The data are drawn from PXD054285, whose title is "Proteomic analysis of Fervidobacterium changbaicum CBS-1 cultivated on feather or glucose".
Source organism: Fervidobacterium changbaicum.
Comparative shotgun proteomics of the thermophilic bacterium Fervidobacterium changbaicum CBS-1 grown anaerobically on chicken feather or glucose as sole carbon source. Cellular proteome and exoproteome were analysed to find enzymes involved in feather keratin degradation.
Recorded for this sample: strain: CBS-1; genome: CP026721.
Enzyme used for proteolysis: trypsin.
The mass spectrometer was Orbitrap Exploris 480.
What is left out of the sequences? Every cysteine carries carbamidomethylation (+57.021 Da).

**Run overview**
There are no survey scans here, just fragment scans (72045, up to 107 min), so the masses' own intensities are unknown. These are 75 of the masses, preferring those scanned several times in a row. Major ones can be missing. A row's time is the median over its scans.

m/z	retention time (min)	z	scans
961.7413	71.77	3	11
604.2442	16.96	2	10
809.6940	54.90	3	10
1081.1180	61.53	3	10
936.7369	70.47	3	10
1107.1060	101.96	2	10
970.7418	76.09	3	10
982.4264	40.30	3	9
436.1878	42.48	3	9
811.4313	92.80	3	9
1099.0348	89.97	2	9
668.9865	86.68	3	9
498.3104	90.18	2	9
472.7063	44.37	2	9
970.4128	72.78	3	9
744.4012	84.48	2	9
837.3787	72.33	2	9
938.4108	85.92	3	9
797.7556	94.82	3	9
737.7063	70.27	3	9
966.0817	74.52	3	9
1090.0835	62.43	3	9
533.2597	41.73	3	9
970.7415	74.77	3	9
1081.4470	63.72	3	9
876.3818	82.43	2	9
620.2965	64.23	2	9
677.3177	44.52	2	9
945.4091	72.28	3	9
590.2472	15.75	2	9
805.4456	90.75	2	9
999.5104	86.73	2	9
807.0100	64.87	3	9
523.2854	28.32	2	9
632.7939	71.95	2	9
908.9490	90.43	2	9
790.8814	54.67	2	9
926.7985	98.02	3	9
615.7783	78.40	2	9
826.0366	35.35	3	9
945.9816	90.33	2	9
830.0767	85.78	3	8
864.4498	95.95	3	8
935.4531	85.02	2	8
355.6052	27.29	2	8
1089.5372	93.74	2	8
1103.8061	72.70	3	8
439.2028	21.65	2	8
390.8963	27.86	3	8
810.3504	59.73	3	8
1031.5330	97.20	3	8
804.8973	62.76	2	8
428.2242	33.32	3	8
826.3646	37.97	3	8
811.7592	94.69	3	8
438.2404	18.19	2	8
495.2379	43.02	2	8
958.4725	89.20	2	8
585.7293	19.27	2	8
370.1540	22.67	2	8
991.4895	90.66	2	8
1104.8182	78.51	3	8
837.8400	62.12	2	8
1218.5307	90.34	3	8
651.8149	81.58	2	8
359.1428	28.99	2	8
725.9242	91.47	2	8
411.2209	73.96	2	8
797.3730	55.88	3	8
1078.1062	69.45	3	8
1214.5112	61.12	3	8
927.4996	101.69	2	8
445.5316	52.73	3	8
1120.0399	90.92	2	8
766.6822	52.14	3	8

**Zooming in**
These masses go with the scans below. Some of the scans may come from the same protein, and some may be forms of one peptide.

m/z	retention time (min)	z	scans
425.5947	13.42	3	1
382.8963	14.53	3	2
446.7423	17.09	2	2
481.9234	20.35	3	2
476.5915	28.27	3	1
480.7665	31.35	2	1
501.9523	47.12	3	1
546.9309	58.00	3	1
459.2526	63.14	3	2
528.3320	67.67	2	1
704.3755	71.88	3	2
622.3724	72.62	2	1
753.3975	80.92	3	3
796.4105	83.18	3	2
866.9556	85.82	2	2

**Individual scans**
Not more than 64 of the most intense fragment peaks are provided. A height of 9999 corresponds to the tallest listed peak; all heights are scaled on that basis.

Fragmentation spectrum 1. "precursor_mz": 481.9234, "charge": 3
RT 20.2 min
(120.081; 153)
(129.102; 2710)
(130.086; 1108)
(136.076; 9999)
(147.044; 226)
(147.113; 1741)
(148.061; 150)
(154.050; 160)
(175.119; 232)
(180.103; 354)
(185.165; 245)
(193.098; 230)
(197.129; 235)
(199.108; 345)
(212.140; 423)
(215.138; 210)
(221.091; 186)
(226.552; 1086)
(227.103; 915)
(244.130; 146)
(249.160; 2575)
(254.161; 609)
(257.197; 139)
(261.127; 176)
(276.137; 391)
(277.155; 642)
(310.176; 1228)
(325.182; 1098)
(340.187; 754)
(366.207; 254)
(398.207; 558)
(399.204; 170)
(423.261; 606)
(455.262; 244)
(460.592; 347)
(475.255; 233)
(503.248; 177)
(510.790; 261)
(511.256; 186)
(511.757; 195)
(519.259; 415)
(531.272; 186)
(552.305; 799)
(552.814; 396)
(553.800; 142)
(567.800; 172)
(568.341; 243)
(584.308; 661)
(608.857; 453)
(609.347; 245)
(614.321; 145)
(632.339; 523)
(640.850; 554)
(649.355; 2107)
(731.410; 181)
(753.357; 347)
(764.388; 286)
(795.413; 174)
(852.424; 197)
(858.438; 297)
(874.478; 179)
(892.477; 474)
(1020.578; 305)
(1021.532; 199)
Ions assigned:
  129.102 y1-H2O
  130.086 y1-NH3
  136.076 imm(Y)
  147.113 y1
  199.108 int PE-CO
  227.103 int PE
  244.130 int KD
  249.160 a2
  257.197 int KK
  261.127 int LM(+15.99)
  276.137 int M(+15.99)K
  277.155 b2
  310.176 y2
  325.182 y5(2+)
  340.187 int PEL
  398.207 b6(2+)
  423.261 y3
  460.592 precursor-CH4SO(3+)
  503.248 int PELY
  510.790 y8(2+)
  511.256 b8(2+)
  511.757 b8(2+) M+1
  519.259 int M(+15.99)KKD
  552.305 y4
  567.800 b9(2+)
  584.308 y9(2+)
  632.339 y5-NH3
  640.850 y10(2+)
  649.355 y5
  731.410 b6-CH4SO
  764.388 y6
  795.413 b6
  874.478 y7-H2O
  1020.578 y8
Call: YLM(+15.99)KKDPELYK
Posterior probability: 99%
From: Small ribosomal subunit protein uS15 (rpsO, A0ABX5QSQ4)

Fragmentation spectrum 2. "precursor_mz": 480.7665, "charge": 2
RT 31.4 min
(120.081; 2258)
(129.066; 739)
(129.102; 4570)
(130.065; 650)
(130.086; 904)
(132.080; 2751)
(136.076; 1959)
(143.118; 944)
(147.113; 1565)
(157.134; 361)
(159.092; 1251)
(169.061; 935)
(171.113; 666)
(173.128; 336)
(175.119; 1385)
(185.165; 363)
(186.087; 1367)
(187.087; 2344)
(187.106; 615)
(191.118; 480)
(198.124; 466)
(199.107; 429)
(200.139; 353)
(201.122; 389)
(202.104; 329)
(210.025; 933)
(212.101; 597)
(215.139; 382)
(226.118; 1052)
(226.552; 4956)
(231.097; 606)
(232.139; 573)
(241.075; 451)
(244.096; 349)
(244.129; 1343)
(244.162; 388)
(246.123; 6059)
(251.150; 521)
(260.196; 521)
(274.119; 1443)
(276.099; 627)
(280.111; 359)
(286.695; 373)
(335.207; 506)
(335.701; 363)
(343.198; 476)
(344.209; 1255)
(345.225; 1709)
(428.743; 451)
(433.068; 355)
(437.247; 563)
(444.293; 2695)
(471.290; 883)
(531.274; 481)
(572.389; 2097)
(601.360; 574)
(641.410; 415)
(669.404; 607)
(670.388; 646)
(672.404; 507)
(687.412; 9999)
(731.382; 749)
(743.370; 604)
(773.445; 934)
Ions assigned: no assignments
Call: none found

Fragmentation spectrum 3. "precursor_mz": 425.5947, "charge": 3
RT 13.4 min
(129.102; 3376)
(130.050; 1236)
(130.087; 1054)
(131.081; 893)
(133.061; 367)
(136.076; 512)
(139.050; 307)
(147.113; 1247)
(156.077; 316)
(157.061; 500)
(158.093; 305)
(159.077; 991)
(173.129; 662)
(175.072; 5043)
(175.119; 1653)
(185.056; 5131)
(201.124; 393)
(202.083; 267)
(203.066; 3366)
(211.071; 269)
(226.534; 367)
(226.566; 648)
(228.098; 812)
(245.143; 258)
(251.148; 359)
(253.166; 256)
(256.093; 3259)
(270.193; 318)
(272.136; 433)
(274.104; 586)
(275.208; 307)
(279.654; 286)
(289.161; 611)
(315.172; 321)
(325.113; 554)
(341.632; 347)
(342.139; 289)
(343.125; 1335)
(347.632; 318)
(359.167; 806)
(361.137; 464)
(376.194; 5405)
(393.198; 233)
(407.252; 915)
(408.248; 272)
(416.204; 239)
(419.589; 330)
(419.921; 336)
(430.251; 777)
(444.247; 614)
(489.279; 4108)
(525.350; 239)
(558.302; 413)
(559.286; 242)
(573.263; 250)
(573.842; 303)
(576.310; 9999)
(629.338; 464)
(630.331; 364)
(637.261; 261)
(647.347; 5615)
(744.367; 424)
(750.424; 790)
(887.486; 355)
Ions assigned:
  129.102 y1-H2O
  130.087 y1-NH3
  147.113 y1
  253.166 b2-NH3
  270.193 b2
  275.208 y2
  407.252 b3
  419.589 precursor-H2O(3+)
  419.921 precursor-NH3(3+)
  444.247 b7(2+)
  525.350 y4
  750.424 b6
  887.486 b7
Call: IRHLTEHLKK
Posterior probability: 90%
From: Small ribosomal subunit protein uS15 (rpsO, A0ABX5QSQ4)
Apparently also in the isolation window: DSASISNR, charge 2, m/z 425.21; its peaks: y1 175.119, b2 203.066, b3 274.104, y2 289.161, b4 361.137, y3 376.194, y4 489.279, y5 576.310, y6 647.347

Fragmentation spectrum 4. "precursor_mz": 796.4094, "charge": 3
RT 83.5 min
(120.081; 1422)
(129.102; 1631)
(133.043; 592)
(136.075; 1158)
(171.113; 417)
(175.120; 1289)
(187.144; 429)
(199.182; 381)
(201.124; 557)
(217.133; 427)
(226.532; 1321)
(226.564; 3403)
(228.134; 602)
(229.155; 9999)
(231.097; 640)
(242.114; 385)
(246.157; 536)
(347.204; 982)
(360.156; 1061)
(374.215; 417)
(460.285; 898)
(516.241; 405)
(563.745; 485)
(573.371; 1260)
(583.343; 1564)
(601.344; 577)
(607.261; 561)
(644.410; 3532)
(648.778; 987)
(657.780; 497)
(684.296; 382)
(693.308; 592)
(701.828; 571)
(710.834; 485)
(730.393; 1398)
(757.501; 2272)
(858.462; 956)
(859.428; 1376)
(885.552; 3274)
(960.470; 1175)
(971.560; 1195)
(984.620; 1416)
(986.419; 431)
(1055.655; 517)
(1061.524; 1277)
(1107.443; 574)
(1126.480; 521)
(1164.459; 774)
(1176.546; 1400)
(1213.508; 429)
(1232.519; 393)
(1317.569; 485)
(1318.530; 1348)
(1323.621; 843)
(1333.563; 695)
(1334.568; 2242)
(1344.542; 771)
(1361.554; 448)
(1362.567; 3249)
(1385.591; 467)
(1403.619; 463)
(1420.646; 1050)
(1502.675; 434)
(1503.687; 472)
Ions assigned:
  120.081 imm(F)
  175.120 y1
  246.157 y2
  347.204 y3
  460.285 y4
  563.745 b10-H2O(2+)
  573.371 y5
  607.261 b11-H2O(2+)
  644.410 y6
  657.780 b12-H2O(2+)
  693.308 b13-H2O(2+)
  757.501 y7
  885.552 y8
  984.620 y9
  986.419 b8
  1055.655 y10
  1126.480 b10-H2O
  1213.508 b11-H2O
  1385.591 b13-H2O
  1403.619 b13
  1502.675 b14
  1503.687 b14 M+1
Call: EFQIHDTDTGSTAVQIALLTAR
Posterior probability: 99%
From: Small ribosomal subunit protein uS15 (rpsO, A0ABX5QSQ4)

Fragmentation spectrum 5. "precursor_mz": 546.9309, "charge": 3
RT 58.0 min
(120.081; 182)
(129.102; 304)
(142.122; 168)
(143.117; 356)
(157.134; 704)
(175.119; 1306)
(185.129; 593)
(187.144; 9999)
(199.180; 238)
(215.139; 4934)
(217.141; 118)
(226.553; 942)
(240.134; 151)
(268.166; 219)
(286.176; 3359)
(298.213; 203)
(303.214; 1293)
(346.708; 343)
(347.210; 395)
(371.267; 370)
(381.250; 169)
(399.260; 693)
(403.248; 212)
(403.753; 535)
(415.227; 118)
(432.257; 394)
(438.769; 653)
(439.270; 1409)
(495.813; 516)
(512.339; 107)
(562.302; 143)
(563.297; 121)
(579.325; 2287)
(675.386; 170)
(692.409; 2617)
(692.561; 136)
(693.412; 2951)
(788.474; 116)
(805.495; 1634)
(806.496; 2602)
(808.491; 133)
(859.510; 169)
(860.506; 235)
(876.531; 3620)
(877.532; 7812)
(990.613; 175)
Ions assigned: no assignments
Call: unknown

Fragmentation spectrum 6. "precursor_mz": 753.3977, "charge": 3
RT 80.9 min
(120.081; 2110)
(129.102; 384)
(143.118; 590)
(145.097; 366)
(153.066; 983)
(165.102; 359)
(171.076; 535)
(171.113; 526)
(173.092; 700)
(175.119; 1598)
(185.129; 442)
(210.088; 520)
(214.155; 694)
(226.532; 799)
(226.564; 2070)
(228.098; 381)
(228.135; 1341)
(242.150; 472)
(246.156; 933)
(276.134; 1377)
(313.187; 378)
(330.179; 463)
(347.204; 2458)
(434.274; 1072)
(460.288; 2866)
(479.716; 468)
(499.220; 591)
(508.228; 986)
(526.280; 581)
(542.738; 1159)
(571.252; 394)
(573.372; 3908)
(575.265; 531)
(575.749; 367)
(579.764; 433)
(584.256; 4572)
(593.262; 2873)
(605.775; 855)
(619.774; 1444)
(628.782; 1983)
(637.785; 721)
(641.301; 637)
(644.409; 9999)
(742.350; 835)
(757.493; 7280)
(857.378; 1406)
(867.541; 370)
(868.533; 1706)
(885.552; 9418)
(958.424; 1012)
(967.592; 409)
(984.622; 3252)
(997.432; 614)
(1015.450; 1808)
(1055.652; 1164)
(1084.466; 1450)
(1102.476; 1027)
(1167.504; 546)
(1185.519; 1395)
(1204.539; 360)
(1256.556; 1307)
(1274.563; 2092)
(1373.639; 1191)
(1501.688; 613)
Compared with scan 4, this peptide measures about 129.04 Da lighter. Shared peaks include that scan's y3, y4, y5, y6, y7, y8, y9 and y10. Shifted by that mass: that scan's b8 to 857.378 (b7 here), b13 to 1274.563 (b12 here), b14 to 1373.639 (b13 here).
Ions assigned:
  120.081 imm(F)
  143.118 int AV-CO
  145.097 int TA-CO
  165.102 y3-H2O(2+)
  171.113 int AV
  173.092 int TA
  175.119 y1
  185.129 int IA
  214.155 int QI-CO
  228.135 int VQ
  242.150 int QI
  246.156 y2
  276.134 b2
  313.187 int QIA
  330.179 y3-NH3
  347.204 y3
  434.274 y8-H2O(2+)
  460.288 y4
  479.716 b8(2+)
  499.220 b9-H2O(2+)
  508.228 b9(2+)
  526.280 b4
  542.738 b10-H2O(2+)
  573.372 y5
  593.262 b11-H2O(2+)
  628.782 b12-H2O(2+)
  637.785 b12(2+)
  641.301 b5
  644.409 y6
  742.350 b6
  757.493 y7
  857.378 b7
  867.541 y8-H2O
  868.533 y8-NH3
  885.552 y8
  958.424 b8
  967.592 y9-NH3
  984.622 y9
  997.432 b9-H2O
  1015.450 b9
  1055.652 y10
  1084.466 b10-H2O
  1102.476 b10
  1185.519 b11-H2O
  1256.556 b12-H2O
  1274.563 b12
  1373.639 b13
  1501.688 b14
Call: FQIHDTDTGSTAVQIALLTAR
Posterior probability: 99%
From: Small ribosomal subunit protein uS15 (rpsO, A0ABX5QSQ4)

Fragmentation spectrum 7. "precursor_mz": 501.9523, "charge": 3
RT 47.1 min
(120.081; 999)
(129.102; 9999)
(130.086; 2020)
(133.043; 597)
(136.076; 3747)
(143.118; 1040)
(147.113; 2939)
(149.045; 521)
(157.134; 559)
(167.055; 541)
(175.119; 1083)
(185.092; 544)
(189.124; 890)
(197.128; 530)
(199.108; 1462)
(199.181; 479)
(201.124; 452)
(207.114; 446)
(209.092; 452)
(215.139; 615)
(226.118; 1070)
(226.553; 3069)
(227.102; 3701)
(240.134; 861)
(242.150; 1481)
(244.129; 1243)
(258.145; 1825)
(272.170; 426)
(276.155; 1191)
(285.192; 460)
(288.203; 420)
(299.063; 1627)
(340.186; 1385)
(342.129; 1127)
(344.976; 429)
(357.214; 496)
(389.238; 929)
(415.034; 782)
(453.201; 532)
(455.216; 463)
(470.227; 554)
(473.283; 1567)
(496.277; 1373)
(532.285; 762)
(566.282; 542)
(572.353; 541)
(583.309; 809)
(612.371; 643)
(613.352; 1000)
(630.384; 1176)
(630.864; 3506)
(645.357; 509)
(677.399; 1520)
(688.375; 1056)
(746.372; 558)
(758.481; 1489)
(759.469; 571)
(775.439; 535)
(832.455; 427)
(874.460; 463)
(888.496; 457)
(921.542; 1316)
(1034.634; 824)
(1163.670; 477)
Ions assigned:
  129.102 y1-H2O
  130.086 y1-NH3
  136.076 imm(Y)
  147.113 y1
  226.118 b2-H2O
  227.102 b2-NH3
  242.150 int QL
  244.129 b2
  258.145 y2-H2O
  276.155 y2
  340.186 int PEL
  342.129 int DPE
  389.238 y3
  453.201 b4-NH3
  455.216 int DPEL
  470.227 b4
  496.277 precursor-NH3(3+)
  566.282 b5-NH3
  583.309 b5
  612.371 y5-H2O
  613.352 y5-NH3
  630.384 y5
  630.864 y10(2+)
  688.375 y11(2+)
  746.372 b6
  758.481 y6
  874.460 b7
  921.542 y7
  1034.634 y8
  1163.670 y9
Call: KDPELYKQLLEK
Posterior probability: 99%
From: Small ribosomal subunit protein uS15 (rpsO, A0ABX5QSQ4)

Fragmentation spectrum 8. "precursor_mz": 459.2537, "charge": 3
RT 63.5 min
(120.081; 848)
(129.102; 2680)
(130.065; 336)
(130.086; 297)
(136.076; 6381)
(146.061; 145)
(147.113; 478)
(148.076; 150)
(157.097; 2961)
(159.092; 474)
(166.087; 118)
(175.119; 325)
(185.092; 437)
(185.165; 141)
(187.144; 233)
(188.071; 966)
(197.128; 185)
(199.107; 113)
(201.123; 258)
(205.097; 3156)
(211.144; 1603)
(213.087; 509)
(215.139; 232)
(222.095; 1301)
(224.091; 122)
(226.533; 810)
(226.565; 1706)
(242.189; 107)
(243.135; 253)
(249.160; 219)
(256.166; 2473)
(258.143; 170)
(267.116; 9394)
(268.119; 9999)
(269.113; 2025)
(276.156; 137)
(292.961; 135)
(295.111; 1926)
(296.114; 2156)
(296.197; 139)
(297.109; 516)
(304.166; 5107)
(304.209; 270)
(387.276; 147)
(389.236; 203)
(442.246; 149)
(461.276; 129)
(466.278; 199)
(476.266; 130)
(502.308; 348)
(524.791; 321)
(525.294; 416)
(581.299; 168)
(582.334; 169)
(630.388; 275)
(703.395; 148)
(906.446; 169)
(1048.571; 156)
Against scan 7, this peptide measures about 128.10 Da lighter. The peaks in common include that scan's y1, y2, y3 and y5.
Ions assigned:
  129.102 y1-H2O
  130.086 y1-NH3
  136.076 imm(Y)
  147.113 y1
  185.092 a2
  213.087 b2
  258.143 y2-H2O
  276.156 y2
  389.236 y3
  461.276 y7(2+)
  582.334 y9(2+)
  630.388 y5
Call: DPELYKQLLEK
Posterior probability: 85%
From: Small ribosomal subunit protein uS15 (rpsO, A0ABX5QSQ4)

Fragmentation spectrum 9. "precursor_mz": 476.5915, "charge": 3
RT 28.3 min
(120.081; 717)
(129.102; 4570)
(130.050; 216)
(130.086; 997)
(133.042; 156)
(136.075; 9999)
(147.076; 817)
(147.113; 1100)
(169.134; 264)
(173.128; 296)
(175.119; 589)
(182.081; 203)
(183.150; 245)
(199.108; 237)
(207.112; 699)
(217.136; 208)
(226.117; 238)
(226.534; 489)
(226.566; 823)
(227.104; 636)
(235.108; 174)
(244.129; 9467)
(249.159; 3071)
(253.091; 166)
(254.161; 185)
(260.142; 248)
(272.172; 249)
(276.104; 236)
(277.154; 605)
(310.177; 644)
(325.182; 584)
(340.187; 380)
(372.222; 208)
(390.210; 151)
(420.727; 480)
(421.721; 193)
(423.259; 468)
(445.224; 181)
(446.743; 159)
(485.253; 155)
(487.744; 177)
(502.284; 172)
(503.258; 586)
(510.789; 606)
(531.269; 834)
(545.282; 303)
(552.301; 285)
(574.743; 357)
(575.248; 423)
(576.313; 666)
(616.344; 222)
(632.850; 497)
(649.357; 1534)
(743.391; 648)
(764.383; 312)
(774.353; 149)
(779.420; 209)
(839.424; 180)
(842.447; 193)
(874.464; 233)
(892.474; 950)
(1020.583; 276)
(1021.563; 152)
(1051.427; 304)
Against scan 1, this peptide measures about 16.00 Da lighter. Recurring here: that scan's y2, y3, y4, y5, y5(2+), y6, y8 and y8(2+). Moved by the same mass, divided by the ion's charge: that scan's b6 to 779.420, b6(2+) to 390.210, b8(2+) to 503.258, y9(2+) to 576.313, y10(2+) to 632.850.
Ions assigned:
  129.102 y1-H2O
  130.086 y1-NH3
  136.075 imm(Y)
  147.076 y2-NH3(2+)
  147.113 y1
  199.108 int PE-CO
  227.104 int PE
  244.129 int KD
  249.159 a2
  260.142 int MK
  277.154 b2
  310.177 y2
  325.182 y5(2+)
  340.187 int PEL
  372.222 int KKD
  390.210 b6(2+)
  423.259 y3
  446.743 y7(2+)
  502.284 y8-NH3(2+)
  503.258 b8(2+)
  510.789 y8(2+)
  552.301 y4
  576.313 y9(2+)
  632.850 y10(2+)
  649.357 y5
  764.383 y6
  779.420 b6
  874.464 y7-H2O
  892.474 y7
  1020.583 y8
Call: YLMKKDPELYK
Posterior probability: 99%
From: Small ribosomal subunit protein uS15 (rpsO, A0ABX5QSQ4)

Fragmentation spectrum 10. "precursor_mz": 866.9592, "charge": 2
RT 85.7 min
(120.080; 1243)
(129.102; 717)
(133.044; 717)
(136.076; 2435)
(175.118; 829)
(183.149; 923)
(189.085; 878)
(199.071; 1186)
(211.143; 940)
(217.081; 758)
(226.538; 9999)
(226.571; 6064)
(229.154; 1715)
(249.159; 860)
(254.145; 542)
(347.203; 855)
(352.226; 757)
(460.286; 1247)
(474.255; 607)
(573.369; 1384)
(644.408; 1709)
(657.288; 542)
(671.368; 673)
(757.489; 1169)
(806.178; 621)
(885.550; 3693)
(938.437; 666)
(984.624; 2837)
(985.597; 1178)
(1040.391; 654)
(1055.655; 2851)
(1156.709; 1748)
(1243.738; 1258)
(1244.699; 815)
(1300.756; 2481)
Relative to scan 6, the neutral mass is about 525.27 Da lighter. Shared peaks include scan 6's y3, y4, y5, y6, y7, y8, y9 and y10. Shifted by that mass: that scan's b6 to 217.081 (b2 here).
Ions assigned:
  175.118 y1
  189.085 a2
  199.071 b2-H2O
  217.081 b2
  347.203 y3
  460.286 y4
  573.369 y5
  644.408 y6
  757.489 y7
  885.550 y8
  984.624 y9
  1055.655 y10
  1156.709 y11
  1243.738 y12
  1300.756 y13
Call: DTDTGSTAVQIALLTAR
Posterior probability: 99%
From: Small ribosomal subunit protein uS15 (rpsO, A0ABX5QSQ4)

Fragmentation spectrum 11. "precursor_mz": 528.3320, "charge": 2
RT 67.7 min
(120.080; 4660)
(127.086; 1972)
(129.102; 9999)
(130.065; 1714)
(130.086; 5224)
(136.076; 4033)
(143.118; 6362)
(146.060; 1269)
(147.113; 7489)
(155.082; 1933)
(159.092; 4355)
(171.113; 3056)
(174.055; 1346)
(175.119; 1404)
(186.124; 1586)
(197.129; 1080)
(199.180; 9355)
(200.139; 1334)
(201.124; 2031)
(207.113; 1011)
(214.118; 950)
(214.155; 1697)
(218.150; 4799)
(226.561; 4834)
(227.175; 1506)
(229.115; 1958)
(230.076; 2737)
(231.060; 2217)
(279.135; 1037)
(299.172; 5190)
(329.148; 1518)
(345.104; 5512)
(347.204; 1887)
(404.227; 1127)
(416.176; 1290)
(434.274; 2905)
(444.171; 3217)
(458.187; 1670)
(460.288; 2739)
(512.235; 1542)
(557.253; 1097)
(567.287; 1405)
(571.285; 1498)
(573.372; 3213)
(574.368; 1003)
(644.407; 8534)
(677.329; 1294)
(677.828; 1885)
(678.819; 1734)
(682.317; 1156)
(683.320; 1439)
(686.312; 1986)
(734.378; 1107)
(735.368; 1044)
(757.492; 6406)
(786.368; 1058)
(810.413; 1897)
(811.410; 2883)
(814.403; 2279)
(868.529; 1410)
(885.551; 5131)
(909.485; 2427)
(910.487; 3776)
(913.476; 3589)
Relative to scan 10, the neutral mass is about 677.25 Da lighter. Recurring here: that scan's y1, y3, y4, y5, y6, y7 and y8.
Ions assigned:
  143.118 a2
  171.113 b2
  175.119 y1
  299.172 b3
  347.204 y3
  434.274 y8-H2O(2+)
  460.288 y4
  573.372 y5
  644.407 y6
  757.492 y7
  868.529 y8-NH3
  885.551 y8
Call: AVQIALLTAR
Posterior probability: 99%
From: Small ribosomal subunit protein uS15 (rpsO, A0ABX5QSQ4)

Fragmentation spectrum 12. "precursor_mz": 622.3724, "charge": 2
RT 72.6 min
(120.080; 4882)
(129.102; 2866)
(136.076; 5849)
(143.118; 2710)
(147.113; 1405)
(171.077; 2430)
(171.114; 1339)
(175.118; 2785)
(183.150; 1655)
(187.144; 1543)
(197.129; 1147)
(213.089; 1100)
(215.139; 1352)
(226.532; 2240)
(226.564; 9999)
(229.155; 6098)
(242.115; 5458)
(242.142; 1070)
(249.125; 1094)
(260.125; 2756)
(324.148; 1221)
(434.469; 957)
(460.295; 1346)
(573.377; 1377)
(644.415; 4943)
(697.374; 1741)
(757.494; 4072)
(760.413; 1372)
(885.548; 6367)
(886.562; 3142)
Compared with scan 11, the neutral mass is about 188.08 Da heavier. Recurring here: scan 11's y1, y4, y5, y6, y7 and y8.
Ions assigned:
  171.077 b2-H2O
  175.118 y1
  242.115 b3-H2O
  260.125 b3
  460.295 y4
  573.377 y5
  644.415 y6
  757.494 y7
  885.548 y8
Call: STAVQIALLTAR
Posterior probability: 99%
From: Small ribosomal subunit protein uS15 (rpsO, A0ABX5QSQ4)

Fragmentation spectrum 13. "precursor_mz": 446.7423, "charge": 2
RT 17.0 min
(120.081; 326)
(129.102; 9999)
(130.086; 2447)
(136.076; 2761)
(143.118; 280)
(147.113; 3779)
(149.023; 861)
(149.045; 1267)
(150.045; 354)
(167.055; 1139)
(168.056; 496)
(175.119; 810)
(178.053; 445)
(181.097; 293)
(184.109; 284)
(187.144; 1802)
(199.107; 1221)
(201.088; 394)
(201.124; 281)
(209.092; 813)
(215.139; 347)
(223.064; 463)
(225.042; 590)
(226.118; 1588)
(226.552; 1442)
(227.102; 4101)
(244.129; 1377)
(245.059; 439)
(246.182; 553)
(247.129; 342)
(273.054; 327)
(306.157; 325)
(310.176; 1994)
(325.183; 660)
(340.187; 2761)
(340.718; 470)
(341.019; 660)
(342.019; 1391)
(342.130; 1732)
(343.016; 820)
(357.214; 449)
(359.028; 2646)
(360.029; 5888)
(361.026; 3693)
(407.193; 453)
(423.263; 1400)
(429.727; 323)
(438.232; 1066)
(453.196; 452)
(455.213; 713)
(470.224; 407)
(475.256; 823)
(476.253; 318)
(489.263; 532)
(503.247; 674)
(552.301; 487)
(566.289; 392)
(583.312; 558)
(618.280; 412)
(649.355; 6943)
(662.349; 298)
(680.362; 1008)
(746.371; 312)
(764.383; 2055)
Compared with scan 9, this peptide measures about 535.28 Da lighter. Shared peaks include scan 9's y1, y2, y3, y4, y5, y5(2+) and y6.
Ions assigned:
  129.102 y1-H2O
  130.086 y1-NH3
  136.076 imm(Y)
  147.113 y1
  226.118 b2-H2O
  227.102 b2-NH3
  244.129 b2
  310.176 y2
  325.183 y5(2+)
  340.187 int PEL
  342.130 int DPE
  423.263 y3
  438.232 precursor-NH3(2+)
  453.196 b4-NH3
  455.213 int DPEL
  470.224 b4
  503.247 int PELY
  552.301 y4
  583.312 b5
  649.355 y5
  746.371 b6
  764.383 y6
Call: KDPELYK
Posterior probability: 99%
From: Small ribosomal subunit protein uS15 (rpsO, A0ABX5QSQ4)

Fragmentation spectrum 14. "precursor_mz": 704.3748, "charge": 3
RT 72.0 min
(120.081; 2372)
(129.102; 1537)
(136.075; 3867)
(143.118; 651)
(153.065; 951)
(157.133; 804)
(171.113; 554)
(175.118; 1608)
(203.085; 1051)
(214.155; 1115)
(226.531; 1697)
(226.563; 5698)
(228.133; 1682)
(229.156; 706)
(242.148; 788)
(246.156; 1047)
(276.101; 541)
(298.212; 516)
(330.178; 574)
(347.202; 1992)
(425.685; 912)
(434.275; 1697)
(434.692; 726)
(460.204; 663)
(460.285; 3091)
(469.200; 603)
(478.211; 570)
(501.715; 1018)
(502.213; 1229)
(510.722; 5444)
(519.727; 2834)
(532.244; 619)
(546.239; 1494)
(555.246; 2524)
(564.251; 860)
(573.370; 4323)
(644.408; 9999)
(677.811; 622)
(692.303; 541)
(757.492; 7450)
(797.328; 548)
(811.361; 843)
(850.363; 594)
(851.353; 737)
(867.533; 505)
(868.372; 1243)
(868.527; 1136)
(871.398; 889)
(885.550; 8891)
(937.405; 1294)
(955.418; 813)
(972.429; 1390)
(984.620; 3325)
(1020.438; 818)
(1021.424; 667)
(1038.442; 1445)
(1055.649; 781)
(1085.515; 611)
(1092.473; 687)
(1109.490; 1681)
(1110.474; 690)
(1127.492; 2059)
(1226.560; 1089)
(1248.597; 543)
Compared with scan 6, the neutral mass is about 147.07 Da lighter. The peaks in common include scan 6's y3, y4, y5, y6, y7, y8, y9 and y10. Moved by the same mass, divided by the ion's charge: that scan's b8 to 811.361 (b7 here), b9 to 868.372 (b8 here), b9(2+) to 434.692 (b8(2+) here), b10 to 955.418 (b9 here), b12 to 1127.492 (b11 here).
Ions assigned:
  143.118 int AV-CO
  171.113 int AV
  175.118 y1
  214.155 a2
  228.133 int VQ
  242.148 b2
  246.156 y2
  298.212 int IAL
  330.178 y3-NH3
  347.202 y3
  425.685 b8-H2O(2+)
  434.275 y8-H2O(2+)
  434.692 b8(2+)
  460.285 y4
  469.200 b9-H2O(2+)
  478.211 b9(2+)
  519.727 b10-H2O(2+)
  555.246 b11-H2O(2+)
  564.251 b11(2+)
  573.370 y5
  644.408 y6
  677.811 b13(2+)
  692.303 b6-H2O
  757.492 y7
  811.361 b7
  850.363 b8-H2O
  851.353 b8-NH3
  867.533 y8-H2O
  868.372 b8
  868.527 y8-NH3
  885.550 y8
  937.405 b9-H2O
  955.418 b9
  984.620 y9
  1038.442 b10-H2O
  1055.649 y10
  1109.490 b11-H2O
  1110.474 b11-NH3
  1127.492 b11
  1226.560 b12
Call: QIHDTDTGSTAVQIALLTAR
Posterior probability: 99%
From: Small ribosomal subunit protein uS15 (rpsO, A0ABX5QSQ4)

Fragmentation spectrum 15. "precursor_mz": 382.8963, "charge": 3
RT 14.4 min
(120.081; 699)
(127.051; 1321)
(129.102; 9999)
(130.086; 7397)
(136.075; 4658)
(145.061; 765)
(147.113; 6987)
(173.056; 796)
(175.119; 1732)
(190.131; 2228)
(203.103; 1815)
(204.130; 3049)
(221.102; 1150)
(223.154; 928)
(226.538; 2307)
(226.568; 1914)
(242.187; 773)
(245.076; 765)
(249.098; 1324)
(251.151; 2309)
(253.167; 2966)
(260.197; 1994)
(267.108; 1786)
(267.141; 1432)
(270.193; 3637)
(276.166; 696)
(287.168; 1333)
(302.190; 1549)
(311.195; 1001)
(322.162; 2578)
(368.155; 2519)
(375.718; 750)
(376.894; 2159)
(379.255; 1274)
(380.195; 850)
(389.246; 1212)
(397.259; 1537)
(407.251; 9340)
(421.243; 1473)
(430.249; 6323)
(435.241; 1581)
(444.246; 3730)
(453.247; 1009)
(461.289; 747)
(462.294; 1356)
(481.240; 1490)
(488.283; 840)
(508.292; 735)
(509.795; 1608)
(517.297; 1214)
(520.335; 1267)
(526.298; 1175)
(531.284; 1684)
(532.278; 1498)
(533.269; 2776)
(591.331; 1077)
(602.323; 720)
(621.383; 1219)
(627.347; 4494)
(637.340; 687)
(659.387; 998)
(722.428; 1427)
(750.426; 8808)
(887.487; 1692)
Compared with scan 3, this peptide measures about 128.10 Da lighter. The peaks in common include that scan's b2, b3, b6, b7, b7(2+) and y1. Shifted by that mass: that scan's y4 to 397.259 (y3 here).
Ions assigned:
  129.102 y1-H2O
  130.086 y1-NH3
  147.113 y1
  204.130 b3(2+)
  223.154 int HL-CO
  242.187 y2-H2O
  249.098 int EH-H2O
  251.151 int HL
  253.167 b2-NH3
  260.197 y2
  267.108 int EH
  270.193 b2
  302.190 b5-H2O(2+)
  311.195 b5(2+)
  368.155 int TEH
  375.718 b6(2+)
  376.894 precursor-H2O(3+)
  379.255 a3
  380.195 int EHL
  397.259 y3
  407.251 b3
  435.241 b7-H2O(2+)
  444.246 b7(2+)
  481.240 int HLTE
  508.292 y4-H2O
  517.297 y8(2+)
  520.335 b4
  526.298 y4
  621.383 b5
  627.347 y5
  722.428 a6
  750.426 b6
  887.487 b7
Call: IRHLTEHLK
Posterior probability: 99%
From: Small ribosomal subunit protein uS15 (rpsO, A0ABX5QSQ4)

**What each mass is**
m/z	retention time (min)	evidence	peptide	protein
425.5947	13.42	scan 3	IRHLTEHLKK	rpsO
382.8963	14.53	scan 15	IRHLTEHLK	rpsO
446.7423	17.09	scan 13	KDPELYK	rpsO
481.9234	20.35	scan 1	YLM(+15.99)KKDPELYK	rpsO
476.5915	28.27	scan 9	YLMKKDPELYK	rpsO
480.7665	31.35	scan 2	not assigned	-
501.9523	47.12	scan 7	KDPELYKQLLEK	rpsO
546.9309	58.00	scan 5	not assigned	-
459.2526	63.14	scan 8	DPELYKQLLEK	rpsO
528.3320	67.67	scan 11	AVQIALLTAR	rpsO
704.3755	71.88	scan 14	QIHDTDTGSTAVQIALLTAR	rpsO
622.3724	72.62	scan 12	STAVQIALLTAR	rpsO
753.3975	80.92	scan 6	FQIHDTDTGSTAVQIALLTAR	rpsO
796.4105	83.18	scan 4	EFQIHDTDTGSTAVQIALLTAR	rpsO
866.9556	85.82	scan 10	DTDTGSTAVQIALLTAR	rpsO

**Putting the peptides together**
- Scans 1, 3, 4, 6, 7, 8, 9, 10, 11, 12, 13, 14 and 15: 12 peptides of Small ribosomal subunit protein uS15 (rpsO, A0ABX5QSQ4). These scans cover residues 9-40 and 64-79 of its 84 residues.